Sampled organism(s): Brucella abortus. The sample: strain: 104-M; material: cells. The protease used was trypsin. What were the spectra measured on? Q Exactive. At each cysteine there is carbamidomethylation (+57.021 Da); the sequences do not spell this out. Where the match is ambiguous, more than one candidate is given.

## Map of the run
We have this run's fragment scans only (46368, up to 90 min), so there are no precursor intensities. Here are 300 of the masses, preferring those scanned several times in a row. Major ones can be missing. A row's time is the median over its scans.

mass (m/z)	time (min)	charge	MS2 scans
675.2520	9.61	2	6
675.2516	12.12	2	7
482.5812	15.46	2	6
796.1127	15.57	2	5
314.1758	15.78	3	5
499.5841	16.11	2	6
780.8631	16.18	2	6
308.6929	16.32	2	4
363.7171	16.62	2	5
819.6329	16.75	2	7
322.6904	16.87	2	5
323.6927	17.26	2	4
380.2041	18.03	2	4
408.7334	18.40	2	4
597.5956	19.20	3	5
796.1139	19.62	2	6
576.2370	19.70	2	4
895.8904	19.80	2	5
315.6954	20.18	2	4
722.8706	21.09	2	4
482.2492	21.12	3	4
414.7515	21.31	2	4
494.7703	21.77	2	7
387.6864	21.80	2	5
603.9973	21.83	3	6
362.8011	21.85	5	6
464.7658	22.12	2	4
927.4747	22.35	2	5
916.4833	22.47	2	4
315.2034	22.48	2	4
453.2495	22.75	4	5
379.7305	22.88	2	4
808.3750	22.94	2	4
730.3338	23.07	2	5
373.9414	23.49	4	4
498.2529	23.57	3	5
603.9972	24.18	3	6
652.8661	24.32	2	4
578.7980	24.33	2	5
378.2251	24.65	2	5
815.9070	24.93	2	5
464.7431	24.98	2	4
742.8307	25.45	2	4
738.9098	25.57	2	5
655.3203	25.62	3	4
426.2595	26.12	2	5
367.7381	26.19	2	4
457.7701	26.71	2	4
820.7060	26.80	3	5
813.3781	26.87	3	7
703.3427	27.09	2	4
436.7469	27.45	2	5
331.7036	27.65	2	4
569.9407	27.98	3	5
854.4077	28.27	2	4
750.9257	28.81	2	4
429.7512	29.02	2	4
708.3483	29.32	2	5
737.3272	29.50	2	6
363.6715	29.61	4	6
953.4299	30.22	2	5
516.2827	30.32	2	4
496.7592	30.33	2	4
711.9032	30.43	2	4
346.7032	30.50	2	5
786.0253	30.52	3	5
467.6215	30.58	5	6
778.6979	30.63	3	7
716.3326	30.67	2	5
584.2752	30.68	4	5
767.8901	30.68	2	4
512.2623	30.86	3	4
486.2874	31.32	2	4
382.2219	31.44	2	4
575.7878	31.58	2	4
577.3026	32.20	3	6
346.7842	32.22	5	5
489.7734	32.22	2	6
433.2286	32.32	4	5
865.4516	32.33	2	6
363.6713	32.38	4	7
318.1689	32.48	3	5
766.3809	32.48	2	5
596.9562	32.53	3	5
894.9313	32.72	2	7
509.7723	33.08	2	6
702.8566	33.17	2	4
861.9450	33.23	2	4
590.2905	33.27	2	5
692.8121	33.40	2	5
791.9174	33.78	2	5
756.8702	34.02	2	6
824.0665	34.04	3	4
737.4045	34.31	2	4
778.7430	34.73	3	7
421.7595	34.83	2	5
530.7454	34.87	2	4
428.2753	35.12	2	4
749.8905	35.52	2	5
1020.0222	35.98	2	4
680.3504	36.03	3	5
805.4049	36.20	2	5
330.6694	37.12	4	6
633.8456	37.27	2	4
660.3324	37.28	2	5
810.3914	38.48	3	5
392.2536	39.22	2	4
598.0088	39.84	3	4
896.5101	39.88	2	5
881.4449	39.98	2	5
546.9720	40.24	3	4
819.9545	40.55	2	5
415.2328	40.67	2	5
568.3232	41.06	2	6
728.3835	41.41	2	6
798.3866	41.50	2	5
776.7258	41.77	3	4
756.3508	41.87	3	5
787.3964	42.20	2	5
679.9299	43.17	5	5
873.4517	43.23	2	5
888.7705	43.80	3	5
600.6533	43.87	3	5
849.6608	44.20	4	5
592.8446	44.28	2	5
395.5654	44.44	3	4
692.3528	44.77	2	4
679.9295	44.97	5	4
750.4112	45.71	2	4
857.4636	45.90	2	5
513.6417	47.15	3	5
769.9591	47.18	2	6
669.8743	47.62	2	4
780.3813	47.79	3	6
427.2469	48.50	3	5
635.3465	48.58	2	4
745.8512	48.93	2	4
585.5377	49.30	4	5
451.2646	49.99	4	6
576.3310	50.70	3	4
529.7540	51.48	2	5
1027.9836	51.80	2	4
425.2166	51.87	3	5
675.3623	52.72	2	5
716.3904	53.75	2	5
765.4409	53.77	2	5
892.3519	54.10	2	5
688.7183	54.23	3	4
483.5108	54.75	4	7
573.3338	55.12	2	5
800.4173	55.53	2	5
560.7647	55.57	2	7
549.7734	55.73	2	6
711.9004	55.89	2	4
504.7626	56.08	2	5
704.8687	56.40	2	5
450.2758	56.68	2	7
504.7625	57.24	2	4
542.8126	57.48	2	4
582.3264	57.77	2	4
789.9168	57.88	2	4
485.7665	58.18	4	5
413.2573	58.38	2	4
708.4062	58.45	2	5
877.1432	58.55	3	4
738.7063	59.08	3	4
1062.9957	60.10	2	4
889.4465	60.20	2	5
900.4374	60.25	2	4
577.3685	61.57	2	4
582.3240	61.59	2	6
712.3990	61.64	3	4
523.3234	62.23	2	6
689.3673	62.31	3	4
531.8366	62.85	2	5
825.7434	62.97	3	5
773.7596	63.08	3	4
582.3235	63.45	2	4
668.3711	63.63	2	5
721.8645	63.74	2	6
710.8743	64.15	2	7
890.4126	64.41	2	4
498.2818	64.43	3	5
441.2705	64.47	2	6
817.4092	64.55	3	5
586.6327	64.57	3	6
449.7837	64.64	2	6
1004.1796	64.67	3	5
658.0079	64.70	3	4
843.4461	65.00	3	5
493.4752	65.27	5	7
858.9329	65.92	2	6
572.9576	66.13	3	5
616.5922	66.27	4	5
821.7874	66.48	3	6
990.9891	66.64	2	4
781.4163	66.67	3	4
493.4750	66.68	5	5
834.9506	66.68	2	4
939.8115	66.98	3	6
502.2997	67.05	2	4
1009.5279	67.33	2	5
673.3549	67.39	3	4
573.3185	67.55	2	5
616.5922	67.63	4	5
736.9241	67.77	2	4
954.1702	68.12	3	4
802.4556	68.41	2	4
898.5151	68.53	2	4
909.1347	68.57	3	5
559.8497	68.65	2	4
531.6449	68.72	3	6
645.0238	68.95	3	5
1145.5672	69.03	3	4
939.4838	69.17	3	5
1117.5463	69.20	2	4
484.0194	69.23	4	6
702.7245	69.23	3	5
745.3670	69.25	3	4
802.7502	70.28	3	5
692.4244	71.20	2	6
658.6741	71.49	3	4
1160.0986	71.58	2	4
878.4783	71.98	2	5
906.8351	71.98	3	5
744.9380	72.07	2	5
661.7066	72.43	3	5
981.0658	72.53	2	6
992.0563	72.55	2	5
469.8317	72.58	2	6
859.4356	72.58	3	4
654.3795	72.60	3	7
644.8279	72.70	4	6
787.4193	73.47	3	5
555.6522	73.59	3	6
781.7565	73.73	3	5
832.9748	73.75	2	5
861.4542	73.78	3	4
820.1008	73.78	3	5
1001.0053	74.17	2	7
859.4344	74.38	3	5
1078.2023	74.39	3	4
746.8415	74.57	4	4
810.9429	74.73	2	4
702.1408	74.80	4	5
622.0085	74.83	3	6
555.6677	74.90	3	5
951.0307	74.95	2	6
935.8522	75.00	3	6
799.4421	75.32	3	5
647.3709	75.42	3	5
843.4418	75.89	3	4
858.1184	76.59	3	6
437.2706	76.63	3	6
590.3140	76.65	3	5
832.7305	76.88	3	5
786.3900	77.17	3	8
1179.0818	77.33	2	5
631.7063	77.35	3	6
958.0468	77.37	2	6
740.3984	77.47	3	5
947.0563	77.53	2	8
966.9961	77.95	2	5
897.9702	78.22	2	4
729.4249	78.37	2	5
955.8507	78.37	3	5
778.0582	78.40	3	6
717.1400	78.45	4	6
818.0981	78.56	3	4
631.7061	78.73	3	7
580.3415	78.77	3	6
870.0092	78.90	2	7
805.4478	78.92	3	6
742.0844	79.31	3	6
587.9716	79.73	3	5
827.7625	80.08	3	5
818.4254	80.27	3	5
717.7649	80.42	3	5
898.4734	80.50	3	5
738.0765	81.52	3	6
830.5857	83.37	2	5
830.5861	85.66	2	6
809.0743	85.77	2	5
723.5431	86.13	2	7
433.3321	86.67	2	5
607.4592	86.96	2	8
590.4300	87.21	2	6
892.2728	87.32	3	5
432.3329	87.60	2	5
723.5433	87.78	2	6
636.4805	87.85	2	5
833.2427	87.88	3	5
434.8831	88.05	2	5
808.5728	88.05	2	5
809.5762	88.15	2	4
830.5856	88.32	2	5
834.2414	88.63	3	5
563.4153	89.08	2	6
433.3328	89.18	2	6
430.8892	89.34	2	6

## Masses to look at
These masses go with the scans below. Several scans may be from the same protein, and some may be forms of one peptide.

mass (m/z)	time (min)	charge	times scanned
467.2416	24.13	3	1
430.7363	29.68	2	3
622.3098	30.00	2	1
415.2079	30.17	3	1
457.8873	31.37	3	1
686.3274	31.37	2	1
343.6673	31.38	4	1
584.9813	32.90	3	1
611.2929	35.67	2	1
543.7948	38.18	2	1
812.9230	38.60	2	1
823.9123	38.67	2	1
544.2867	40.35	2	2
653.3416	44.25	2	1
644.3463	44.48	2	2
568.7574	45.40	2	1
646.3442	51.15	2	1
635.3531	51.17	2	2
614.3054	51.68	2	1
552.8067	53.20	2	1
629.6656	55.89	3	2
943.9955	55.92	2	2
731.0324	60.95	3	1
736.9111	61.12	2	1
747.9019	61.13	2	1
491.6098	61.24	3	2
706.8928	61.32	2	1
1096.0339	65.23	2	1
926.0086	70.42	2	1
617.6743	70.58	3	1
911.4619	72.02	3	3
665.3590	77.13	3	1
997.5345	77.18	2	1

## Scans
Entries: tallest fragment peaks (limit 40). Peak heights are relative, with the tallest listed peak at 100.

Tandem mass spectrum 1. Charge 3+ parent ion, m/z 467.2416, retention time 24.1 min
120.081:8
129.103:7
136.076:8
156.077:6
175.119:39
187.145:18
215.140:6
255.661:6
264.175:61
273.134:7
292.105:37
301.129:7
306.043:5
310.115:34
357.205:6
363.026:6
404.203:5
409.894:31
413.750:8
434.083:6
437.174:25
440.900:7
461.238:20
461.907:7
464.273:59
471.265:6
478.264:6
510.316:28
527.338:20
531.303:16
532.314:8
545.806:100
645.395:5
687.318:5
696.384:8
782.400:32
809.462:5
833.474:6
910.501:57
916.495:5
Identified fragments:
| m/z | ion |
|---|---|
| 545.806 | y9++ |
| 264.175 | y4++ |
| 464.273 | y8++ |
| 910.501 | y8-NH3+ |
| 175.119 | y1+ |
| 292.105 | b3-H2O+ |
| 310.115 | b3+ |
| 409.894 | y10+++ |
| 510.316 | y4-NH3+ |
| 461.238 | precursor-H2O+++ |
| 527.338 | y4+ |
| 187.145 | internal TL-CO |
| 696.384 | y6-NH3+ |
| 136.076 | imm. Y |
| 413.750 | y7++ |
| 301.129 | internal HY |
| 273.134 | internal HY-CO |
| 215.140 | internal TL |
| 357.205 | y6++ |
| 255.661 | y4-NH3++ |
| 809.462 | y7-NH3+ |
| 687.318 | b6+ |
Putative peptide: GDHYTLGEPVRR
Certainty: very strong, 99%
Source protein: Glutathione synthetase (gshB, Q57AD1)

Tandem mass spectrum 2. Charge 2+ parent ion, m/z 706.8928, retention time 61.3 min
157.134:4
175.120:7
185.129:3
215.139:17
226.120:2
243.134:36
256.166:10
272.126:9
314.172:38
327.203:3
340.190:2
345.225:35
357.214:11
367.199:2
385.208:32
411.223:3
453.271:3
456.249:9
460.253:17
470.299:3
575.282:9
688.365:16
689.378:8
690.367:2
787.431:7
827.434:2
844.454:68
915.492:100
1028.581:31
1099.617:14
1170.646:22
Identified fragments:
| m/z | ion |
|---|---|
| 915.492 | y9+ |
| 844.454 | y8+ |
| 314.172 | b3+ |
| 243.134 | b2+ |
| 345.225 | y3+ |
| 385.208 | b4+ |
| 1028.581 | y10+ |
| 1170.646 | y12+ |
| 215.139 | a2+ |
| 460.253 | y4+ |
| 688.365 | y6+ |
| 1099.617 | y11+ |
| 357.214 | a4+ |
| 256.166 | internal AAI |
| 272.126 | internal EAA |
| 575.282 | y5+ |
| 787.431 | y7+ |
| 175.120 | y1+ |
| 157.134 | internal AI-CO |
| 327.203 | internal AAIA |
| 185.129 | internal AI |
| 827.434 | y8-NH3+ |
| 367.199 | b4-H2O+ |
Putative peptide: LEAAIAGVLDDGIR
Certainty: very strong, 99%
Source protein: 3-isopropylmalate dehydrogenase (leuB, Q579B1)

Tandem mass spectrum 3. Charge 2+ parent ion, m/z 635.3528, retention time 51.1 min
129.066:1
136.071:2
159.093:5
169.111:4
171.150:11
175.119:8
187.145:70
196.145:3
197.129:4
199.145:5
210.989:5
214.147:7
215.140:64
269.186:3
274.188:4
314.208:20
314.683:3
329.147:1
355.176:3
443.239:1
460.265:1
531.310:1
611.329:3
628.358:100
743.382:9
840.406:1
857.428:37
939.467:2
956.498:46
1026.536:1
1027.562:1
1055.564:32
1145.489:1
Identified fragments:
| m/z | ion |
|---|---|
| 628.358 | y5+ |
| 187.145 | a2+ |
| 215.140 | b2+ |
| 956.498 | y8+ |
| 857.428 | y7+ |
| 1055.564 | y9+ |
| 314.208 | b3+ |
| 171.150 | internal VV-CO |
| 743.382 | y6+ |
| 175.119 | y1+ |
| 199.145 | internal VV |
| 159.093 | imm. W |
| 274.188 | y2+ |
| 197.129 | b2-H2O+ |
| 355.176 | internal PAW |
| 611.329 | y5-NH3+ |
| 314.683 | y5++ |
| 939.467 | y8-NH3+ |
| 460.265 | y3+ |
| 840.406 | y7-NH3+ |
| 443.239 | y3-NH3+ |
| 329.147 | internal VND |
| 531.310 | y4+ |
Putative peptide: TLVVNDPAWVR
Certainty: very strong, 99%
Source protein: Glutathione synthetase (gshB, Q57AD1)

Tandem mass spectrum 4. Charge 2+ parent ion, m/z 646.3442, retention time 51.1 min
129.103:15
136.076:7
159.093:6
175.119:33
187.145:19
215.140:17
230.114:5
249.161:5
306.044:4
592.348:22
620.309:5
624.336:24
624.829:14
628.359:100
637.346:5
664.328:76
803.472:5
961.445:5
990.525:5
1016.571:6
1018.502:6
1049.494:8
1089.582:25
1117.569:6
Identified fragments:
| m/z | ion |
|---|---|
| 628.359 | y5+ |
| 664.328 | b6+ |
| 175.119 | y1+ |
| 187.145 | a2+ |
| 215.140 | b2+ |
| 1117.569 | b10+ |
| 1018.502 | b9+ |
| 159.093 | imm. W |
| 961.445 | y8-NH3+ |
Putative peptide: TLVVNDPAWVR + a sodium ion in place of a proton (+21.982 Da) (site open)
Certainty: weak, 40%
Source protein: Glutathione synthetase (gshB, Q57AD1), if the peptide is right

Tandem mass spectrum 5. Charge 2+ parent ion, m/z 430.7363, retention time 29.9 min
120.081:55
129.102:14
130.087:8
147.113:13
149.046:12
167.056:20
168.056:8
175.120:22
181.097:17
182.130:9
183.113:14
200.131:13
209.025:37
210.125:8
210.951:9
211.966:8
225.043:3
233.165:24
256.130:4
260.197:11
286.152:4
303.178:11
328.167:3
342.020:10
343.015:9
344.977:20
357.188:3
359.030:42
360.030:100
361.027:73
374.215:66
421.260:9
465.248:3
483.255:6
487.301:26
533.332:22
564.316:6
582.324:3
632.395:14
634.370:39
Identified fragments:
| m/z | ion |
|---|---|
| 374.215 | y3+ |
| 120.081 | imm. F |
| 634.370 | y5+ |
| 487.301 | y4+ |
| 175.120 | y1+ |
| 303.178 | y2+ |
| 286.152 | y2-NH3+ |
| 357.188 | y3-NH3+ |
Putative peptide: EPFIAQR
Certainty: strong, 90%
Source protein: Glutathione synthetase (gshB, Q57AD1)

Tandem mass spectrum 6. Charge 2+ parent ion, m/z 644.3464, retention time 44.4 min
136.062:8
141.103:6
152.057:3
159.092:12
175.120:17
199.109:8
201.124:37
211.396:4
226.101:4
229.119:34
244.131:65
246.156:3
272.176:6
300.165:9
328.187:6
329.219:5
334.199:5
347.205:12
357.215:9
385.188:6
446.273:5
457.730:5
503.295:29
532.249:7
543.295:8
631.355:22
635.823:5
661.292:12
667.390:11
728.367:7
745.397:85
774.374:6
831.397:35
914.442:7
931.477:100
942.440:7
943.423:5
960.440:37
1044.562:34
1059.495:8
Identified fragments:
| m/z | ion |
|---|---|
| 931.477 | y8+ |
| 745.397 | y7+ |
| 244.131 | b3+ |
| 201.124 | internal VT |
| 1044.562 | y9+ |
| 503.295 | y5+ |
| 631.355 | y6+ |
| 175.120 | y1+ |
| 159.092 | imm. W |
| 347.205 | y3+ |
| 357.215 | b4+ |
| 543.295 | b5+ |
| 728.367 | y7-NH3+ |
| 914.442 | y8-NH3+ |
| 446.273 | y4+ |
| 457.730 | y8-NH3++ |
| 329.219 | a4+ |
| 246.156 | y2+ |
Putative peptide: SGVLWNQGVTAR
Certainty: very strong, 99%
Source protein: 3-isopropylmalate dehydrogenase (leuB, Q579B1)
Looks chimeric with: DLVEGLENQDR (2+), giving b2+ 229.119, b3+ 328.187, y4+ 532.249, y5+ 661.292, y6+ 774.374, y7+ 831.397, y8+ 960.440

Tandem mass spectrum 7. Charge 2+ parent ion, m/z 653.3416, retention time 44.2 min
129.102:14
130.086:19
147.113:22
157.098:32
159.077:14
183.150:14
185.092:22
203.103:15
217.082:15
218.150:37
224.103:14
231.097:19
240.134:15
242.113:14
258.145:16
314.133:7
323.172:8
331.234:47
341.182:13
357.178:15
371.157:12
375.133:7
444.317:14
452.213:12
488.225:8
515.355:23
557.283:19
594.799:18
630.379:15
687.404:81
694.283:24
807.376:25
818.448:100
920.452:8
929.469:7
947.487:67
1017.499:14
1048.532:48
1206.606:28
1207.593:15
Identified fragments:
| m/z | ion |
|---|---|
| 818.448 | y8+ |
| 687.404 | y7+ |
| 947.487 | y9+ |
| 1048.532 | y10+ |
| 331.234 | y3+ |
| 218.150 | y2+ |
| 157.098 | b2+ |
| 1206.606 | y12+ |
| 515.355 | y5+ |
| 185.092 | internal TT-H2O |
| 147.113 | y1+ |
| 130.086 | y1-NH3+ |
| 231.097 | internal TE |
| 594.799 | y12-H2O++ |
| 258.145 | b3+ |
| 203.103 | internal TT |
| 630.379 | y6+ |
| 357.178 | internal GDAI |
| 240.134 | b3-H2O+ |
| 444.317 | y4+ |
| 159.077 | internal GT |
| 129.102 | a2+ |
| 341.182 | b4-H2O+ |
| 375.133 | internal MGDA |
| 929.469 | y9-H2O+ |
Putative peptide: VGTTEMGDAILAK
Certainty: very strong, 99%
Source protein: 3-isopropylmalate dehydrogenase (leuB, Q579B1)

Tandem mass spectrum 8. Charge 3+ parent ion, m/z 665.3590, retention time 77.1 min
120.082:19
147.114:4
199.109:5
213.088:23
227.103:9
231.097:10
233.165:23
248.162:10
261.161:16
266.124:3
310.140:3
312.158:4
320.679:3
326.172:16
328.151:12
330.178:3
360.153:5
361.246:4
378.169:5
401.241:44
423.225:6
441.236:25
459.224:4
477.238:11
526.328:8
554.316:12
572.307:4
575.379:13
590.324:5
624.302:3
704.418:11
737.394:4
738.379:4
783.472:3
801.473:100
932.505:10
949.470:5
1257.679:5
Identified fragments:
| m/z | ion |
|---|---|
| 801.473 | y7+ |
| 401.241 | y7++ |
| 441.236 | internal PETL |
| 213.088 | internal PD |
| 233.165 | a2+ |
| 120.082 | imm. F |
| 326.172 | internal PDL |
| 261.161 | b2+ |
| 575.379 | y5+ |
| 328.151 | internal PET |
| 477.238 | internal FVTE |
| 704.418 | y6+ |
| 932.505 | y8+ |
| 248.162 | y2+ |
| 231.097 | internal TE |
| 227.103 | internal PE |
| 199.109 | internal PE-CO |
| 378.169 | internal TEF |
| 1257.679 | y11+ |
| 590.324 | b5+ |
| 949.470 | b8+ |
| 737.394 | b6+ |
| 147.114 | y1+ |
| 572.307 | b5-H2O+ |
| 361.246 | y3+ |
| 310.140 | internal PET-H2O |
| 783.472 | y7-H2O+ |
Putative peptide: IFVTEFPDLMPETLITK
Certainty: very strong, 99%
Source protein: Glutathione synthetase (gshB, Q57AD1)

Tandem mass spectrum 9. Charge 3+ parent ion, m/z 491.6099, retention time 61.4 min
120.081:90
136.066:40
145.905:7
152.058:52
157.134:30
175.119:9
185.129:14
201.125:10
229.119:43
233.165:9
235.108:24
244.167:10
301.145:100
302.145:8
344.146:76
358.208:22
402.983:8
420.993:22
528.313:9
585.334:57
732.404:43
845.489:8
Identified fragments:
| m/z | ion |
|---|---|
| 120.081 | imm. F |
| 585.334 | y7+ |
| 732.404 | y8+ |
| 157.134 | a2+ |
| 358.208 | y4+ |
| 185.129 | b2+ |
| 244.167 | y2+ |
| 528.313 | y6+ |
| 845.489 | y9+ |
Putative peptide: ALAADSVLFGAVGGPK
Certainty: strong, 90%
Source protein: 3-isopropylmalate dehydrogenase (leuB, Q579B1)

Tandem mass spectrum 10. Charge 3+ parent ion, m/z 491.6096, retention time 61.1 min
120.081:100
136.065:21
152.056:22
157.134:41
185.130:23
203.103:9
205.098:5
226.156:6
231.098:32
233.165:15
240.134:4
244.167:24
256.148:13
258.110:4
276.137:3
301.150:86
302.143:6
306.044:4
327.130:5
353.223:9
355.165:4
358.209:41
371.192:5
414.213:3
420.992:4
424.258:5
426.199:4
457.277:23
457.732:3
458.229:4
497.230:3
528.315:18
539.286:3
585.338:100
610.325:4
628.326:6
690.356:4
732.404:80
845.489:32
The same precursor as scan 9 and at about the same time. Recurring here: that scan's b2+, y2+, y4+, y6+, y7+, y8+ and y9+.
Identified fragments:
| m/z | ion |
|---|---|
| 120.081 | imm. F |
| 585.338 | y7+ |
| 732.404 | y8+ |
| 157.134 | a2+ |
| 358.209 | y4+ |
| 845.489 | y9+ |
| 244.167 | y2+ |
| 185.130 | b2+ |
| 457.277 | y5+ |
| 528.315 | y6+ |
| 256.148 | y6-NH3++ |
| 226.156 | y2-H2O+ |
| 628.326 | b7+ |
| 205.098 | internal FG |
| 371.192 | internal LAAD |
| 610.325 | b7-H2O+ |
| 258.110 | internal AAD |
| 276.137 | internal FGA |
Putative peptide: ALAADSVLFGAVGGPK
Certainty: very strong, 99%
Source protein: 3-isopropylmalate dehydrogenase (leuB, Q579B1)

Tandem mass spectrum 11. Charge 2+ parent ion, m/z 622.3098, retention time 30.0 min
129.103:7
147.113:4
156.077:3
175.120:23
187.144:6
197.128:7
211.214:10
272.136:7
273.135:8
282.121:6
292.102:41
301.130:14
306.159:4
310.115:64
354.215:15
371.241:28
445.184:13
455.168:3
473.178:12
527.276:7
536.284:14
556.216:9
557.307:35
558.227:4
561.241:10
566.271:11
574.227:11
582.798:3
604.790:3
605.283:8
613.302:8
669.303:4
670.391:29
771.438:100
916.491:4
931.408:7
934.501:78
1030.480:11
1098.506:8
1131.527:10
Compared with scan 1, the neutral mass is about 156.10 Da lighter. The peaks in common include scan 1's b3+ and y1+. Shifted by that mass: scan 1's y4+ to 371.241 (y3+ here).
Identified fragments:
| m/z | ion |
|---|---|
| 771.438 | y7+ |
| 934.501 | y8+ |
| 310.115 | b3+ |
| 292.102 | b3-H2O+ |
| 557.307 | y5+ |
| 670.391 | y6+ |
| 371.241 | y3+ |
| 175.120 | y1+ |
| 354.215 | y3-NH3+ |
| 301.130 | internal HY |
| 536.284 | y9++ |
| 445.184 | a4+ |
| 473.178 | b4+ |
| 574.227 | b5+ |
| 556.216 | b5-H2O+ |
| 613.302 | precursor-H2O++ |
| 273.135 | internal HY-CO |
| 527.276 | y9-H2O++ |
| 197.128 | internal PV |
| 282.121 | a3+ |
| 669.303 | b6-H2O+ |
| 916.491 | y8-H2O+ |
| 455.168 | b4-H2O+ |
Putative peptide: GDHYTLGEPVR
Certainty: very strong, 99%
Source protein: Glutathione synthetase (gshB, Q57AD1)

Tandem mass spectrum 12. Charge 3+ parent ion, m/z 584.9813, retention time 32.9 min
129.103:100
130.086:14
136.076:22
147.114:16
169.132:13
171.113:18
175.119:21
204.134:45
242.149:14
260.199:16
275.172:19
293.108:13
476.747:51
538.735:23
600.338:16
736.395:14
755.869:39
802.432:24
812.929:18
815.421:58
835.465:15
Identified fragments:
| m/z | ion |
|---|---|
| 129.103 | y1-H2O+ |
| 815.421 | y9+ |
| 476.747 | y10++ |
| 204.134 | y2+ |
| 136.076 | imm. Y |
| 275.172 | y3+ |
| 812.929 | y16++ |
| 147.114 | y1+ |
| 600.338 | y6+ |
| 242.149 | internal IAG |
| 130.086 | y1-NH3+ |
Putative peptide: KALYEPVHGSAPDIAGK
Certainty: strong, 90%
Source protein: 3-isopropylmalate dehydrogenase (leuB, Q579B1)

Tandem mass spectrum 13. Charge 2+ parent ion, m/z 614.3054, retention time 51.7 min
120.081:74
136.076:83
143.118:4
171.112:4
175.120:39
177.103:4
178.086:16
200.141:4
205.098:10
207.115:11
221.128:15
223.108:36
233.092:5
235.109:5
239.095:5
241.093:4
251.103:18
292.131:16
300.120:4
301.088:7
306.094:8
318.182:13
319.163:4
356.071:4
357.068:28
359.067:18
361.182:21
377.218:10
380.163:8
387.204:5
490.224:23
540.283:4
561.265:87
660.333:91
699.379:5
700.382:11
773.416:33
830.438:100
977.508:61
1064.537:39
Identified fragments:
| m/z | ion |
|---|---|
| 830.438 | y8+ |
| 660.333 | y6+ |
| 561.265 | y5+ |
| 136.076 | imm. Y |
| 120.081 | imm. F |
| 977.508 | y9+ |
| 175.120 | y1+ |
| 1064.537 | y10+ |
| 223.108 | a2+ |
| 773.416 | y7+ |
| 490.224 | y4+ |
| 361.182 | y3+ |
| 251.103 | b2+ |
| 292.131 | internal SFG |
| 318.182 | internal FGL |
| 207.115 | internal SF-CO |
| 205.098 | internal FG |
| 380.163 | b3-H2O+ |
| 235.109 | internal SF |
| 233.092 | b2-H2O+ |
| 143.118 | internal GL-CO |
| 171.112 | internal GL |
| 177.103 | internal FG-CO |
Putative peptide: YSFGLVAEADR
Certainty: very strong, 99%
Source protein: 3-isopropylmalate dehydrogenase (leuB, Q579B1)

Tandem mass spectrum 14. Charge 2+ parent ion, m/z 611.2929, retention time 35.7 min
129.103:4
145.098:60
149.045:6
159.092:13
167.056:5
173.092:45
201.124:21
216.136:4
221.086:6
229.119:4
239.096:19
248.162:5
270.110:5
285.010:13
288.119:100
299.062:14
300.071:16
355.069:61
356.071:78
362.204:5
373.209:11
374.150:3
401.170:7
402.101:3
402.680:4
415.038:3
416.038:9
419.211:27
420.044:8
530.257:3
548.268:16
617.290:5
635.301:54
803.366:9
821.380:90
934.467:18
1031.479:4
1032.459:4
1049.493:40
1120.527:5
Identified fragments:
| m/z | ion |
|---|---|
| 288.119 | b3+ |
| 821.380 | y7+ |
| 145.098 | a2+ |
| 635.301 | y6+ |
| 173.092 | b2+ |
| 1049.493 | y9+ |
| 201.124 | internal DI-CO |
| 934.467 | y8+ |
| 548.268 | y5+ |
| 159.092 | imm. W |
| 803.366 | b7+ |
| 270.110 | b3-H2O+ |
| 617.290 | y6-H2O+ |
| 1120.527 | y10+ |
| 248.162 | y2+ |
| 362.204 | y3+ |
| 229.119 | internal DI |
| 1031.479 | y9-H2O+ |
| 129.103 | y1-H2O+ |
| 402.680 | y7-NH3++ |
| 1032.459 | y9-NH3+ |
| 530.257 | y5-H2O+ |
Putative peptide: TADIWSEGNTK
Certainty: very strong, 99%
Source protein: 3-isopropylmalate dehydrogenase (leuB, Q579B1)

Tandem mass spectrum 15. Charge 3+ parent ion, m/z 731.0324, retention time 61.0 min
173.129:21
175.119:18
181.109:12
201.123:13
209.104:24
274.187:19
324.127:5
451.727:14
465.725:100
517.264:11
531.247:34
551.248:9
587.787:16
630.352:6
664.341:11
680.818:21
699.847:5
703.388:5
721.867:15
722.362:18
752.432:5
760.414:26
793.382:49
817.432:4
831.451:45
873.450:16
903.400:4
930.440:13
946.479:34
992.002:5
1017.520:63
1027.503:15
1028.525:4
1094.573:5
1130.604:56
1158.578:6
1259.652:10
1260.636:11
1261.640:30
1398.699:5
Identified fragments:
| m/z | ion |
|---|---|
| 465.725 | b8++ |
| 1017.520 | y10+ |
| 1130.604 | y11+ |
| 793.382 | b7+ |
| 831.451 | y8+ |
| 531.247 | b9++ |
| 946.479 | y9+ |
| 1261.640 | y12+ |
| 760.414 | y7+ |
| 209.104 | b2+ |
| 680.818 | b12++ |
| 274.187 | y2+ |
| 175.119 | y1+ |
| 587.787 | b10++ |
| 1027.503 | y19++ |
| 930.440 | b8+ |
| 181.109 | a2+ |
| 664.341 | b6+ |
| 703.388 | y6+ |
| 992.002 | y18++ |
| 699.847 | y13++ |
| 324.127 | b3+ |
| 1398.699 | y13+ |
Putative peptide: HADVQLEHMLADAGGMQLVR
Certainty: very strong, 99%
Source protein: 3-isopropylmalate dehydrogenase (leuB, Q579B1)

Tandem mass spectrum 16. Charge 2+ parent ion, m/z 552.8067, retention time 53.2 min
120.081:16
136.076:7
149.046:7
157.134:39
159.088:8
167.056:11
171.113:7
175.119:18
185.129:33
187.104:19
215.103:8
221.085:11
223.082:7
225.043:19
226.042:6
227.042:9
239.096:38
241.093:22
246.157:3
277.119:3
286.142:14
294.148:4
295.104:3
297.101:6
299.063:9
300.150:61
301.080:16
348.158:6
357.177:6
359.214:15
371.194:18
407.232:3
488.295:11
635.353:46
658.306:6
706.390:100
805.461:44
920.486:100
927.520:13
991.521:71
Identified fragments:
| m/z | ion |
|---|---|
| 706.390 | y6+ |
| 920.486 | y8+ |
| 991.521 | y9+ |
| 635.353 | y5+ |
| 805.461 | y7+ |
| 157.134 | a2+ |
| 185.129 | b2+ |
| 175.119 | y1+ |
| 120.081 | imm. F |
| 286.142 | internal ADV |
| 215.103 | internal DV |
| 171.113 | internal VA |
| 348.158 | internal AFE |
| 357.177 | internal ADVA |
| 277.119 | internal FE |
| 246.157 | y2+ |
Putative peptide: IADVAFELAR
Certainty: very strong, 99%
Source protein: 3-isopropylmalate dehydrogenase (leuB, Q579B1)

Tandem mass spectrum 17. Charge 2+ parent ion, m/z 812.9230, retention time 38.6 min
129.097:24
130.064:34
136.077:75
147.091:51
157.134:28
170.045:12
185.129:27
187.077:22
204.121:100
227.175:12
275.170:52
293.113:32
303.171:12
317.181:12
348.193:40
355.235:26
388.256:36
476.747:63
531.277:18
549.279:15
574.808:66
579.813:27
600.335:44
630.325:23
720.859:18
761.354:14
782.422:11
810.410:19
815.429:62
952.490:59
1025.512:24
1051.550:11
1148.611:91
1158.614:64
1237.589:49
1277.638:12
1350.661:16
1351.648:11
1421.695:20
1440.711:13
Relative to scan 12, the neutral mass is about 128.09 Da lighter. Shared peaks include scan 12's y3+, y6+, y9+ and y10++.
Identified fragments:
| m/z | ion |
|---|---|
| 1148.611 | y12+ |
| 136.077 | imm. Y |
| 574.808 | y12++ |
| 476.747 | y10++ |
| 815.429 | y9+ |
| 952.490 | y10+ |
| 275.170 | y3+ |
| 1237.589 | b12+ |
| 600.335 | y6+ |
| 348.193 | b3+ |
| 388.256 | y4+ |
| 293.113 | internal YE |
| 157.134 | a2+ |
| 185.129 | b2+ |
| 1025.512 | b10+ |
| 630.325 | y13-H2O++ |
| 1421.695 | b14+ |
| 810.410 | b7+ |
| 720.859 | y14++ |
| 1350.661 | b13+ |
| 549.279 | internal PVHGSA |
| 1440.711 | y14+ |
| 1277.638 | y13+ |
| 1051.550 | y11+ |
| 782.422 | a7+ |
Putative peptide: ALYEPVHGSAPDIAGK
Certainty: very strong, 99%
Source protein: 3-isopropylmalate dehydrogenase (leuB, Q579B1)

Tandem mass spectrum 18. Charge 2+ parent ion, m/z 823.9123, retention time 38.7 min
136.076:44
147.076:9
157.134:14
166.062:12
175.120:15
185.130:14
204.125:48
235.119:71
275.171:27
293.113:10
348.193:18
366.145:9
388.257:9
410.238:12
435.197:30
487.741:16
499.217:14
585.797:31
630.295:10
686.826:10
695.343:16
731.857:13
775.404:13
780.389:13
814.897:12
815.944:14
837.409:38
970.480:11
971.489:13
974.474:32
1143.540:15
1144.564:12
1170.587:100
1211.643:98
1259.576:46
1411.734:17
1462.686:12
Compared with scan 17, this peptide measures about 21.98 Da heavier. Shared peaks include that scan's b2+, b3+, y3+ and y4+. Shifted by that mass, divided by the ion's charge: scan 17's b12+ to 1259.576, y9+ to 837.409, y10+ to 974.474, y10++ to 487.741, y12+ to 1170.587.
Identified fragments:
| m/z | ion |
|---|---|
| 1170.587 | y12+ |
| 1259.576 | b12+ |
| 136.076 | imm. Y |
| 837.409 | y9+ |
| 974.474 | y10+ |
| 585.797 | y12++ |
| 275.171 | y3+ |
| 348.193 | b3+ |
| 487.741 | y10++ |
| 185.130 | b2+ |
| 157.134 | a2+ |
| 780.389 | y8+ |
| 731.857 | y14++ |
| 814.897 | precursor-H2O++ |
| 1462.686 | y14+ |
| 293.113 | internal YE |
| 630.295 | b12++ |
| 686.826 | b13++ |
| 388.257 | y4+ |
Putative peptide: ALYEPVHGSAPDIAGK + a sodium ion in place of a proton (+21.982 Da) (site open)
Certainty: strong, 90%
Source protein: 3-isopropylmalate dehydrogenase (leuB, Q579B1)

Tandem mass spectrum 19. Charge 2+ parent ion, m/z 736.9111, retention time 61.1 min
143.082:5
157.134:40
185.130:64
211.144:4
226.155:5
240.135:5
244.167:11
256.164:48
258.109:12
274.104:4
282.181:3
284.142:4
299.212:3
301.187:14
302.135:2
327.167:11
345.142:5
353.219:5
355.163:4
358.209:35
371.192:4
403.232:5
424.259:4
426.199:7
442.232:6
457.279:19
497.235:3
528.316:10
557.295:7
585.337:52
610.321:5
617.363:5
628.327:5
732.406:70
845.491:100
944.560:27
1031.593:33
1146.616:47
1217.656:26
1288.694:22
Same neutral mass as scan 9, at another charge and at about the same time. The peaks in common include scan 9's b2+, y2+, y4+, y6+, y7+, y8+ and y9+.
Identified fragments:
| m/z | ion |
|---|---|
| 845.491 | y9+ |
| 732.406 | y8+ |
| 185.130 | b2+ |
| 585.337 | y7+ |
| 256.164 | b3+ |
| 1146.616 | y12+ |
| 157.134 | a2+ |
| 358.209 | y4+ |
| 1031.593 | y11+ |
| 944.560 | y10+ |
| 1217.656 | y13+ |
| 1288.694 | y14+ |
| 457.279 | y5+ |
| 301.187 | y3+ |
| 258.109 | internal AAD |
| 244.167 | y2+ |
| 528.316 | y6+ |
| 442.232 | b5+ |
| 143.082 | internal AA |
| 345.142 | internal AADS |
| 226.155 | y2-H2O+ |
| 628.327 | b7+ |
| 610.321 | b7-H2O+ |
| 371.192 | internal LAAD |
| 274.104 | internal ADS |
| 302.135 | internal DSV |
Putative peptide: ALAADSVLFGAVGGPK
Certainty: very strong, 99%
Source protein: 3-isopropylmalate dehydrogenase (leuB, Q579B1)

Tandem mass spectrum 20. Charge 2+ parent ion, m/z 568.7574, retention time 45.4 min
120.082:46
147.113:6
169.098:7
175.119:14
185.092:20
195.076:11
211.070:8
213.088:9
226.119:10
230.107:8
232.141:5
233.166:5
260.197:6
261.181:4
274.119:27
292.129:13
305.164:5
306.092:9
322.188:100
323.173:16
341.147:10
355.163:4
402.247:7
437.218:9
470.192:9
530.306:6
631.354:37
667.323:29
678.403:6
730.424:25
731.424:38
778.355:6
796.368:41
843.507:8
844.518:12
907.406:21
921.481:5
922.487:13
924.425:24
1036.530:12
Identified fragments:
| m/z | ion |
|---|---|
| 322.188 | y2+ |
| 120.082 | imm. F |
| 796.368 | y6+ |
| 667.323 | y5+ |
| 924.425 | y7+ |
| 907.406 | y7-NH3+ |
| 185.092 | a2+ |
| 175.119 | y1+ |
| 195.076 | b2-H2O+ |
| 341.147 | b3+ |
| 226.119 | internal PQ |
| 470.192 | b4+ |
| 213.088 | b2+ |
| 437.218 | y3+ |
| 778.355 | y6-H2O+ |
| 305.164 | y2-NH3+ |
| 355.163 | internal PQE |
Putative peptide: DPQEVMDFR
Certainty: very strong, 99%
Source protein: Glutathione synthetase (gshB, Q57AD1)
Looks chimeric with: GSFLVTQAVGR (2+), giving y2+ 232.141, b3+ 292.129, y4+ 402.247, y5+ 530.306, y6+ 631.354, y7+ 730.424, y8+ 843.507

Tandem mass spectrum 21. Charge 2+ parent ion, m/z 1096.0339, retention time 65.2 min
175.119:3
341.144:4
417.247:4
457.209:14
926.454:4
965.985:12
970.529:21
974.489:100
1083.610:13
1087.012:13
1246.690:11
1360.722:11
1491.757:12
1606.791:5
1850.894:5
Identified fragments:
| m/z | ion |
|---|---|
| 974.489 | y16++ |
| 970.529 | y8+ |
| 457.209 | internal DPPF |
| 1083.610 | y9+ |
| 1087.012 | precursor-H2O++ |
| 1491.757 | y12+ |
| 965.985 | y16-NH3++ |
| 1360.722 | y11+ |
| 1246.690 | y10+ |
| 1606.791 | y13+ |
| 1850.894 | y15+ |
| 341.144 | b3+ |
| 417.247 | y3+ |
| 175.119 | y1+ |
Putative peptide: QDPPFDMNYITTTHLLER
Certainty: very strong, 99%
Source protein: Glutathione synthetase (gshB, Q57AD1)

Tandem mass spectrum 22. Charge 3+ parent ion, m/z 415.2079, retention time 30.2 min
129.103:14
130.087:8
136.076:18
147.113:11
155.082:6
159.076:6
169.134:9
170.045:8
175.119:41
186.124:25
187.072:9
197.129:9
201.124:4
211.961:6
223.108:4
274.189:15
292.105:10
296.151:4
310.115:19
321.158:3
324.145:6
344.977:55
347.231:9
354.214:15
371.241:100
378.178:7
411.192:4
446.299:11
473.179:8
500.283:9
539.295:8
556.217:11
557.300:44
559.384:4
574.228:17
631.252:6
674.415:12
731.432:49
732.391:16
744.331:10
Same neutral mass as scan 11, at another charge and at about the same time. Recurring here: that scan's b3+, b4+, b5+, y1+, y3+ and y5+.
Identified fragments:
| m/z | ion |
|---|---|
| 371.241 | y3+ |
| 557.300 | y5+ |
| 175.119 | y1+ |
| 186.124 | y3++ |
| 310.115 | b3+ |
| 136.076 | imm. Y |
| 574.228 | b5+ |
| 274.189 | y2+ |
| 354.214 | y3-NH3+ |
| 556.217 | b5-H2O+ |
| 292.105 | b3-H2O+ |
| 744.331 | b7+ |
| 187.072 | internal GE |
| 500.283 | y4+ |
| 197.129 | internal PV |
| 169.134 | internal PV-CO |
| 539.295 | y5-H2O+ |
| 473.179 | b4+ |
| 159.076 | internal GE-CO |
Putative peptide: GDHYTLGEPVR
Certainty: very strong, 99%
Source protein: Glutathione synthetase (gshB, Q57AD1)
Looks chimeric with: VGDIVTVK (2+), giving y1+ 147.113, y3+ 347.231, y4+ 446.299, y5+ 559.384, y7+ 731.432

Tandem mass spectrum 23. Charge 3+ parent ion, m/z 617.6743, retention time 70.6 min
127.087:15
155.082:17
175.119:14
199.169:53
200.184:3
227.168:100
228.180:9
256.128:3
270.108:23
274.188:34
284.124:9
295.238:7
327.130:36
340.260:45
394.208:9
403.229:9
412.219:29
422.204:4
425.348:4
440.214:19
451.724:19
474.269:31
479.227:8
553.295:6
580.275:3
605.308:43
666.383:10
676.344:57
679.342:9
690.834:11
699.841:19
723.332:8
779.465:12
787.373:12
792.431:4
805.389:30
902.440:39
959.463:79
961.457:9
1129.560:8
Identified fragments:
| m/z | ion |
|---|---|
| 959.463 | y9+ |
| 676.344 | y6+ |
| 340.260 | b3+ |
| 605.308 | y5+ |
| 902.440 | y8+ |
| 327.130 | internal PGDG |
| 274.188 | y2+ |
| 474.269 | y4+ |
| 805.389 | y7+ |
| 270.108 | internal PGD |
| 451.724 | y8++ |
| 699.841 | y14++ |
| 440.214 | internal PGDGI |
| 155.082 | internal PG |
| 127.087 | internal PG-CO |
| 175.119 | y1+ |
| 787.373 | y7-H2O+ |
| 779.465 | b8+ |
| 690.834 | y14-H2O++ |
| 403.229 | y3+ |
| 284.124 | internal GPE |
| 1129.560 | y11+ |
Putative peptide: LLLLPGDGIGPEAMAEVR
Certainty: very strong, 99%
Source protein: 3-isopropylmalate dehydrogenase (leuB, Q579B1)

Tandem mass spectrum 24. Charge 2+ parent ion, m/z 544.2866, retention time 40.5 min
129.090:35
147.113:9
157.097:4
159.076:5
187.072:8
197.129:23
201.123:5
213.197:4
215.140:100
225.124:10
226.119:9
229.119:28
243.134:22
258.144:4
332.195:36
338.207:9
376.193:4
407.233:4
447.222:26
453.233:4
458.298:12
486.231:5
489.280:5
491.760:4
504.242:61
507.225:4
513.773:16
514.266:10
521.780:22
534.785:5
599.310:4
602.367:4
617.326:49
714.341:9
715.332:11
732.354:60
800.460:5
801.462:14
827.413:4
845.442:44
Identified fragments:
| m/z | ion |
|---|---|
| 215.140 | a2+ |
| 504.242 | y5+ |
| 732.354 | y7+ |
| 617.326 | y6+ |
| 845.442 | y8+ |
| 332.195 | y3+ |
| 229.119 | internal ID |
| 447.222 | y4+ |
| 243.134 | b2+ |
| 715.332 | y7-NH3+ |
| 225.124 | b2-H2O+ |
| 338.207 | b3-H2O+ |
| 147.113 | y1+ |
| 714.341 | y7-H2O+ |
| 201.123 | internal ID-CO |
| 453.233 | b4-H2O+ |
| 258.144 | y2-NH3+ |
Putative peptide: EIIDLGN[+0.9840]GQK
Certainty: very strong, 99%
Source protein: 3-isopropylmalate dehydrogenase (leuB, Q579B1)

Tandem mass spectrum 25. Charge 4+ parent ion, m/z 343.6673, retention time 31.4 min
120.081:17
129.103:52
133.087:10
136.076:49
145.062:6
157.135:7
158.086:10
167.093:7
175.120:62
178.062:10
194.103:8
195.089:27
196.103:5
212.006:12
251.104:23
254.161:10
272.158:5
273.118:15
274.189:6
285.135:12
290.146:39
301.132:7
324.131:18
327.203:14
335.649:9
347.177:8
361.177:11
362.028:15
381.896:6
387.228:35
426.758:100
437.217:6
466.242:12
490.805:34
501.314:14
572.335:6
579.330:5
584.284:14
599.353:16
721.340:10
Identified fragments:
| m/z | ion |
|---|---|
| 175.120 | y1+ |
| 136.076 | imm. Y |
| 290.146 | y2+ |
| 195.089 | b2+ |
| 324.131 | b3+ |
| 120.081 | imm. F |
| 273.118 | y2-NH3+ |
| 584.284 | b5+ |
| 361.177 | b6++ |
| 721.340 | b6+ |
| 194.103 | y3++ |
| 167.093 | a2+ |
| 437.217 | b4+ |
Putative peptide: GHELFHYTPDR
Certainty: very strong, 99%
Source protein: Glutathione synthetase (gshB, Q57AD1)

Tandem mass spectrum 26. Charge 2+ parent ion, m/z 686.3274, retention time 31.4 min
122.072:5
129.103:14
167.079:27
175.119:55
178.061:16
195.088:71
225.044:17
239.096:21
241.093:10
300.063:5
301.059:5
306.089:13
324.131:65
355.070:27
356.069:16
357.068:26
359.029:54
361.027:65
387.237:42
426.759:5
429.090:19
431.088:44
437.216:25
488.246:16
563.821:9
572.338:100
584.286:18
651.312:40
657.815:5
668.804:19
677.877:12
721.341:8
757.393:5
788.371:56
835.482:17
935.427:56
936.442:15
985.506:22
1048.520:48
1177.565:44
The same neutral mass as scan 25, at another charge and at about the same time. Recurring here: that scan's b2+, b3+, b4+, b5+, b6+ and y1+.
Identified fragments:
| m/z | ion |
|---|---|
| 195.088 | b2+ |
| 324.131 | b3+ |
| 935.427 | y7+ |
| 788.371 | y6+ |
| 175.119 | y1+ |
| 1048.520 | y8+ |
| 1177.565 | y9+ |
| 651.312 | y5+ |
| 437.216 | b4+ |
| 584.286 | b5+ |
| 488.246 | y4+ |
| 721.341 | b6+ |
| 657.815 | y10++ |
Putative peptide: GHELFHYTPDR
Certainty: very strong, 99%
Source protein: Glutathione synthetase (gshB, Q57AD1)

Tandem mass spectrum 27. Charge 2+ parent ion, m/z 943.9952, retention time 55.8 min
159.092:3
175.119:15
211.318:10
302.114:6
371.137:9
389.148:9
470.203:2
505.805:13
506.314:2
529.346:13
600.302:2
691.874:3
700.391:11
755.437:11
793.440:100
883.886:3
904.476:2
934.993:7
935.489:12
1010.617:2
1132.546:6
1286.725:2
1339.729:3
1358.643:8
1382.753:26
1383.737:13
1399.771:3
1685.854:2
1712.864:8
Identified fragments:
| m/z | ion |
|---|---|
| 793.440 | y14++ |
| 1382.753 | y12-NH3+ |
| 175.119 | y1+ |
| 529.346 | y5+ |
| 505.805 | y9++ |
| 935.489 | precursor-NH3++ |
| 755.437 | y7+ |
| 700.391 | y12++ |
| 389.148 | b3+ |
| 371.137 | b3-H2O+ |
| 1358.643 | b11+ |
| 1712.864 | b15+ |
| 934.993 | precursor-H2O++ |
| 302.114 | b2+ |
| 1132.546 | b9+ |
| 691.874 | y12-NH3++ |
| 1399.771 | y12+ |
| 159.092 | imm. W |
| 470.203 | b4-H2O+ |
| 1010.617 | y9+ |
Putative peptide: WDSVPYEVRPEAGLLR
Certainty: strong, 90%
Source protein: 3-isopropylmalate dehydrogenase (leuB, Q579B1)

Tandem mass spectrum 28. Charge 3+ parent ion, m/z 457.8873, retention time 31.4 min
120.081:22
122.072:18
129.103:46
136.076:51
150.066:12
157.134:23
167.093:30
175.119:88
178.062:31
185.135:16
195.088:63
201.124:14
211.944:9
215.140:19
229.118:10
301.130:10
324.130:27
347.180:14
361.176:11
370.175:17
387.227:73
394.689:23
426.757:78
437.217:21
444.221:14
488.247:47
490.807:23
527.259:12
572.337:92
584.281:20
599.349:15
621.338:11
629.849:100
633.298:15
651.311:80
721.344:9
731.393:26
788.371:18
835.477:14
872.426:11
The same neutral mass as scan 25, at another charge and at about the same time. Recurring here: that scan's b2+, b3+, b4+, b5+, b6+, b6++ and y1+.
Identified fragments:
| m/z | ion |
|---|---|
| 175.119 | y1+ |
| 651.311 | y5+ |
| 195.088 | b2+ |
| 136.076 | imm. Y |
| 488.247 | y4+ |
| 167.093 | a2+ |
| 324.130 | b3+ |
| 394.689 | y6++ |
| 120.081 | imm. F |
| 437.217 | b4+ |
| 584.281 | b5+ |
| 788.371 | y6+ |
| 370.175 | y3-NH3+ |
| 633.298 | y5-H2O+ |
| 527.259 | internal HELF |
| 361.176 | b6++ |
| 301.130 | internal HY |
| 721.344 | b6+ |
Putative peptide: GHELFHYTPDR
Certainty: very strong, 99%
Source protein: Glutathione synthetase (gshB, Q57AD1)

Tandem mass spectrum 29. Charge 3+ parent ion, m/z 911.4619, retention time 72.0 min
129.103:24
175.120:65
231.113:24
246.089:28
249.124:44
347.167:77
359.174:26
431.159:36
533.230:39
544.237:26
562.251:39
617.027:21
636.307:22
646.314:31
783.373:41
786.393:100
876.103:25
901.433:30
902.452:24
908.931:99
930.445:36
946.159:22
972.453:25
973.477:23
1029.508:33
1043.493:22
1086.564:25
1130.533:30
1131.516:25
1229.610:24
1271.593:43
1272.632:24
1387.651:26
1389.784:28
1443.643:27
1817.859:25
Identified fragments:
| m/z | ion |
|---|---|
| 908.931 | y18++ |
| 347.167 | y3+ |
| 175.120 | y1+ |
| 249.124 | a2+ |
| 1271.593 | y13+ |
| 783.373 | y7+ |
| 562.251 | b5+ |
| 533.230 | y5+ |
| 431.159 | b4-H2O+ |
| 930.445 | y8+ |
| 1029.508 | y9+ |
| 646.314 | y6+ |
| 1443.643 | y15+ |
| 544.237 | b5-H2O+ |
| 636.307 | y13++ |
Putative peptide: EFGDIILKPLYGN[+0.9840]GGAGVFHLADGDR
Certainty: strong, 90%
Source protein: Glutathione synthetase (gshB, Q57AD1)

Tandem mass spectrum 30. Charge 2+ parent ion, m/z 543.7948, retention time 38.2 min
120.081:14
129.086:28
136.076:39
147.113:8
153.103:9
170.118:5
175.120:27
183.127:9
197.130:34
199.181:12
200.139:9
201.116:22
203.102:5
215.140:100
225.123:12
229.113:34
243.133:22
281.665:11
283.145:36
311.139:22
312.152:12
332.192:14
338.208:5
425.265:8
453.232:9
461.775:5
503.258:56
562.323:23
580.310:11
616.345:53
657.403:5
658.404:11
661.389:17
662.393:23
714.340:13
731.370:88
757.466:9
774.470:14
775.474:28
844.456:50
Against scan 24, the neutral mass is about 0.98 Da lighter. Shared peaks include scan 24's b2+, y1+ and y3+. Shifted by that mass: that scan's y5+ to 503.258, y6+ to 616.345, y7+ to 731.370, y8+ to 844.456.
Identified fragments:
| m/z | ion |
|---|---|
| 215.140 | a2+ |
| 731.370 | y7+ |
| 503.258 | y5+ |
| 616.345 | y6+ |
| 844.456 | y8+ |
| 243.133 | b2+ |
| 332.192 | y3+ |
| 714.340 | y7-NH3+ |
| 225.123 | b2-H2O+ |
| 453.232 | b4-H2O+ |
| 147.113 | y1+ |
| 338.208 | b3-H2O+ |
Putative peptide: EIIDLGNGQK
Certainty: very strong, 99%
Source protein: 3-isopropylmalate dehydrogenase (leuB, Q579B1)

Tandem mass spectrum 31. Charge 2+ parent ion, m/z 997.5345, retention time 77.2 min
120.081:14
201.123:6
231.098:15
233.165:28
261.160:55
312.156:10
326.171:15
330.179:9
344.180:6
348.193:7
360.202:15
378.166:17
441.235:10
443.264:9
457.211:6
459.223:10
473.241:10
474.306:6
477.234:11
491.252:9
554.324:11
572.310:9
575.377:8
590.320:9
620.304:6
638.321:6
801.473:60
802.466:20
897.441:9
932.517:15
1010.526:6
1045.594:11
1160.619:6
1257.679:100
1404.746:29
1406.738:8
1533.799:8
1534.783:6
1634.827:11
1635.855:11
Same neutral mass as scan 8, at another charge and at about the same time. Shared peaks include that scan's b2+, b5+, y5+, y7+, y8+ and y11+.
Identified fragments:
| m/z | ion |
|---|---|
| 1257.679 | y11+ |
| 801.473 | y7+ |
| 261.160 | b2+ |
| 1404.746 | y12+ |
| 233.165 | a2+ |
| 378.166 | internal TEF |
| 326.171 | internal PDL |
| 932.517 | y8+ |
| 231.098 | internal TE |
| 120.081 | imm. F |
| 1045.594 | y9+ |
| 554.324 | internal PETLI |
| 1634.827 | y14+ |
| 477.234 | internal FVTE |
| 441.235 | internal PETL |
| 473.241 | internal FPDL |
| 330.179 | internal FVT-H2O |
| 590.320 | b5+ |
| 572.310 | b5-H2O+ |
| 443.264 | b4-H2O+ |
| 1533.799 | y13+ |
| 575.377 | y5+ |
| 348.193 | internal FVT |
| 201.123 | internal VT |
| 457.211 | internal PDLM |
| 344.180 | internal ETL |
| 1160.619 | y10+ |
Putative peptide: IFVTEFPDLMPETLITK
Certainty: very strong, 99%
Source protein: Glutathione synthetase (gshB, Q57AD1)

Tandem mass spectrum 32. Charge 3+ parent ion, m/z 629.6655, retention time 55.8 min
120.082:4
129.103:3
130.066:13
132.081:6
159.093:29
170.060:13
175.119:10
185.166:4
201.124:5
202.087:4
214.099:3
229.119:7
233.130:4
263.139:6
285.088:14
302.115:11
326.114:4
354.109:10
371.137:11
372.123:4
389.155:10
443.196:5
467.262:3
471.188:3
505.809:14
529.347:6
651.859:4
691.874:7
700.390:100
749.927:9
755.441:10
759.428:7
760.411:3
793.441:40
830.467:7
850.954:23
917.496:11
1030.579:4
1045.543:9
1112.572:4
The same neutral mass as scan 27, at another charge and at about the same time. Shared peaks include that scan's b2+, y1+, y5+, y7+, y9++, y12++ and y14++.
Identified fragments:
| m/z | ion |
|---|---|
| 700.390 | y12++ |
| 793.441 | y14++ |
| 159.093 | imm. W |
| 850.954 | y15++ |
| 505.809 | y9++ |
| 302.115 | b2+ |
| 371.137 | b3-H2O+ |
| 175.119 | y1+ |
| 755.441 | y7+ |
| 749.927 | y13++ |
| 691.874 | y12-NH3++ |
| 529.347 | y5+ |
| 651.859 | y11++ |
Putative peptide: WDSVPYEVRPEAGLLR
Certainty: very strong, 99%
Source protein: 3-isopropylmalate dehydrogenase (leuB, Q579B1)
Looks chimeric with: LDLSAGVDVEIK (2+), giving b2+ 229.119, y7+ 759.428, y8+ 830.467, y9+ 917.496, y10+ 1030.579

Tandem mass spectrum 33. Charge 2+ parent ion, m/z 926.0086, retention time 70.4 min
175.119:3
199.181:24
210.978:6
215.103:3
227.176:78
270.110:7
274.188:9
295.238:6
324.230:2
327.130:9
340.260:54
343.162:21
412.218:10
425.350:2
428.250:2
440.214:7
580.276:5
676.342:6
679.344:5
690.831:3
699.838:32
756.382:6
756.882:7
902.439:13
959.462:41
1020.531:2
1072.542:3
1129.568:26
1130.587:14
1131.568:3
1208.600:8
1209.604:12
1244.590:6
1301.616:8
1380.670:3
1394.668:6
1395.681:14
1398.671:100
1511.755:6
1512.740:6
The same neutral mass as scan 23, at another charge and at about the same time. The peaks in common include scan 23's b3+, y1+, y2+, y6+, y8+, y9+, y11+ and y14++.
Identified fragments:
| m/z | ion |
|---|---|
| 1398.671 | y14+ |
| 227.176 | b2+ |
| 340.260 | b3+ |
| 959.462 | y9+ |
| 699.838 | y14++ |
| 1129.568 | y11+ |
| 199.181 | a2+ |
| 343.162 | internal GDGI |
| 902.439 | y8+ |
| 274.188 | y2+ |
| 327.130 | internal PGDG |
| 1301.616 | y13+ |
| 440.214 | internal PGDGI |
| 756.882 | y15++ isotope |
| 270.110 | internal PGD |
| 756.382 | y15++ |
| 1511.755 | y15+ |
| 1244.590 | y12+ |
| 676.342 | y6+ |
| 175.119 | y1+ |
| 1380.670 | y14-H2O+ |
| 690.831 | y14-H2O++ |
| 1072.542 | y10+ |
| 324.230 | internal LLP |
Putative peptide: LLLLPGDGIGPEAMAEVR
Certainty: very strong, 99%
Source protein: 3-isopropylmalate dehydrogenase (leuB, Q579B1)

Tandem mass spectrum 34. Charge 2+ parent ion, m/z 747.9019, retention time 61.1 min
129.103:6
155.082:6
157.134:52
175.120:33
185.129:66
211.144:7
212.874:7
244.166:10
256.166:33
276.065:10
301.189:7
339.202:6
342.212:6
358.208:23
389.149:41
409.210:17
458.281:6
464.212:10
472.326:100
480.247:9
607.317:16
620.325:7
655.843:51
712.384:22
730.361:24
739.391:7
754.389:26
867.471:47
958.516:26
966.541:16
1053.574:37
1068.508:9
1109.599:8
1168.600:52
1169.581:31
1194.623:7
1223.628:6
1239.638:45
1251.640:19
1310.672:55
Identified fragments: none
Putative peptide: unknown

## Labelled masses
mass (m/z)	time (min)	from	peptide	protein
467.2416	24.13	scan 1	GDHYTLGEPVRR	gshB
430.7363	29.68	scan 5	EPFIAQR	gshB
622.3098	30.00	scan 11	GDHYTLGEPVR	gshB
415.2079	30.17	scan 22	GDHYTLGEPVR	gshB
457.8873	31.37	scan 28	GHELFHYTPDR	gshB
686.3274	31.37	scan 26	GHELFHYTPDR	gshB
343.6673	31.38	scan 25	GHELFHYTPDR	gshB
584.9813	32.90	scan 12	KALYEPVHGSAPDIAGK	leuB
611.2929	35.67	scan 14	TADIWSEGNTK	leuB
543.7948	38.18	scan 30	EIIDLGNGQK	leuB
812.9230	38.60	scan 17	ALYEPVHGSAPDIAGK	leuB
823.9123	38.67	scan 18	ALYEPVHGSAPDIAGK plus a sodium ion in place of a proton (+21.982 Da), site not determined	leuB
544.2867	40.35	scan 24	EIIDLGN[+0.9840]GQK	leuB
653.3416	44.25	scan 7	VGTTEMGDAILAK	leuB
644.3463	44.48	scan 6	SGVLWNQGVTAR	leuB
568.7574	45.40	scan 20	DPQEVMDFR	gshB
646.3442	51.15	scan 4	TLVVNDPAWVR and a sodium ion in place of a proton (+21.982 Da), position not fixed by the fragments (only a guess)	gshB, if the peptide is right
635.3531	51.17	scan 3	TLVVNDPAWVR	gshB
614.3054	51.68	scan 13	YSFGLVAEADR	leuB
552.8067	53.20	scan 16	IADVAFELAR	leuB
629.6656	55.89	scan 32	WDSVPYEVRPEAGLLR	leuB
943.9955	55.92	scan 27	WDSVPYEVRPEAGLLR	leuB
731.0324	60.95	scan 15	HADVQLEHMLADAGGMQLVR	leuB
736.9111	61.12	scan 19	ALAADSVLFGAVGGPK	leuB
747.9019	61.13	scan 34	unknown	-
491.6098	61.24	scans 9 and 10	ALAADSVLFGAVGGPK	leuB
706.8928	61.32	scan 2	LEAAIAGVLDDGIR	leuB
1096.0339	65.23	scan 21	QDPPFDMNYITTTHLLER	gshB
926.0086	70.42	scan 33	LLLLPGDGIGPEAMAEVR	leuB
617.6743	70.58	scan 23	LLLLPGDGIGPEAMAEVR	leuB
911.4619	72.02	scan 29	EFGDIILKPLYGN[+0.9840]GGAGVFHLADGDR	gshB
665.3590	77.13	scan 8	IFVTEFPDLMPETLITK	gshB
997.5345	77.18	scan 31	IFVTEFPDLMPETLITK	gshB

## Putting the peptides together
- Scans 1, 3, 5, 8, 11, 20, 21, 22, 25, 26, 28, 29 and 31: 9 peptides of Glutathione synthetase (gshB, Q57AD1). These scans cover residues 33-43, 65-76, 88-105, 110-120, 126-151, 153-178 and 193-199 of its 312 residues. Scan 4 may belong here too.
- Scans 2, 6, 7, 9, 10, 12, 13, 14, 15, 16, 17, 18, 19, 23, 24, 27, 30, 32 and 33: 13 peptides of 3-isopropylmalate dehydrogenase (leuB, Q579B1). These scans cover residues 6-23, 64-95, 148-157, 173-182, 199-210, 215-234, 282-298 and 316-364 of its 370 residues.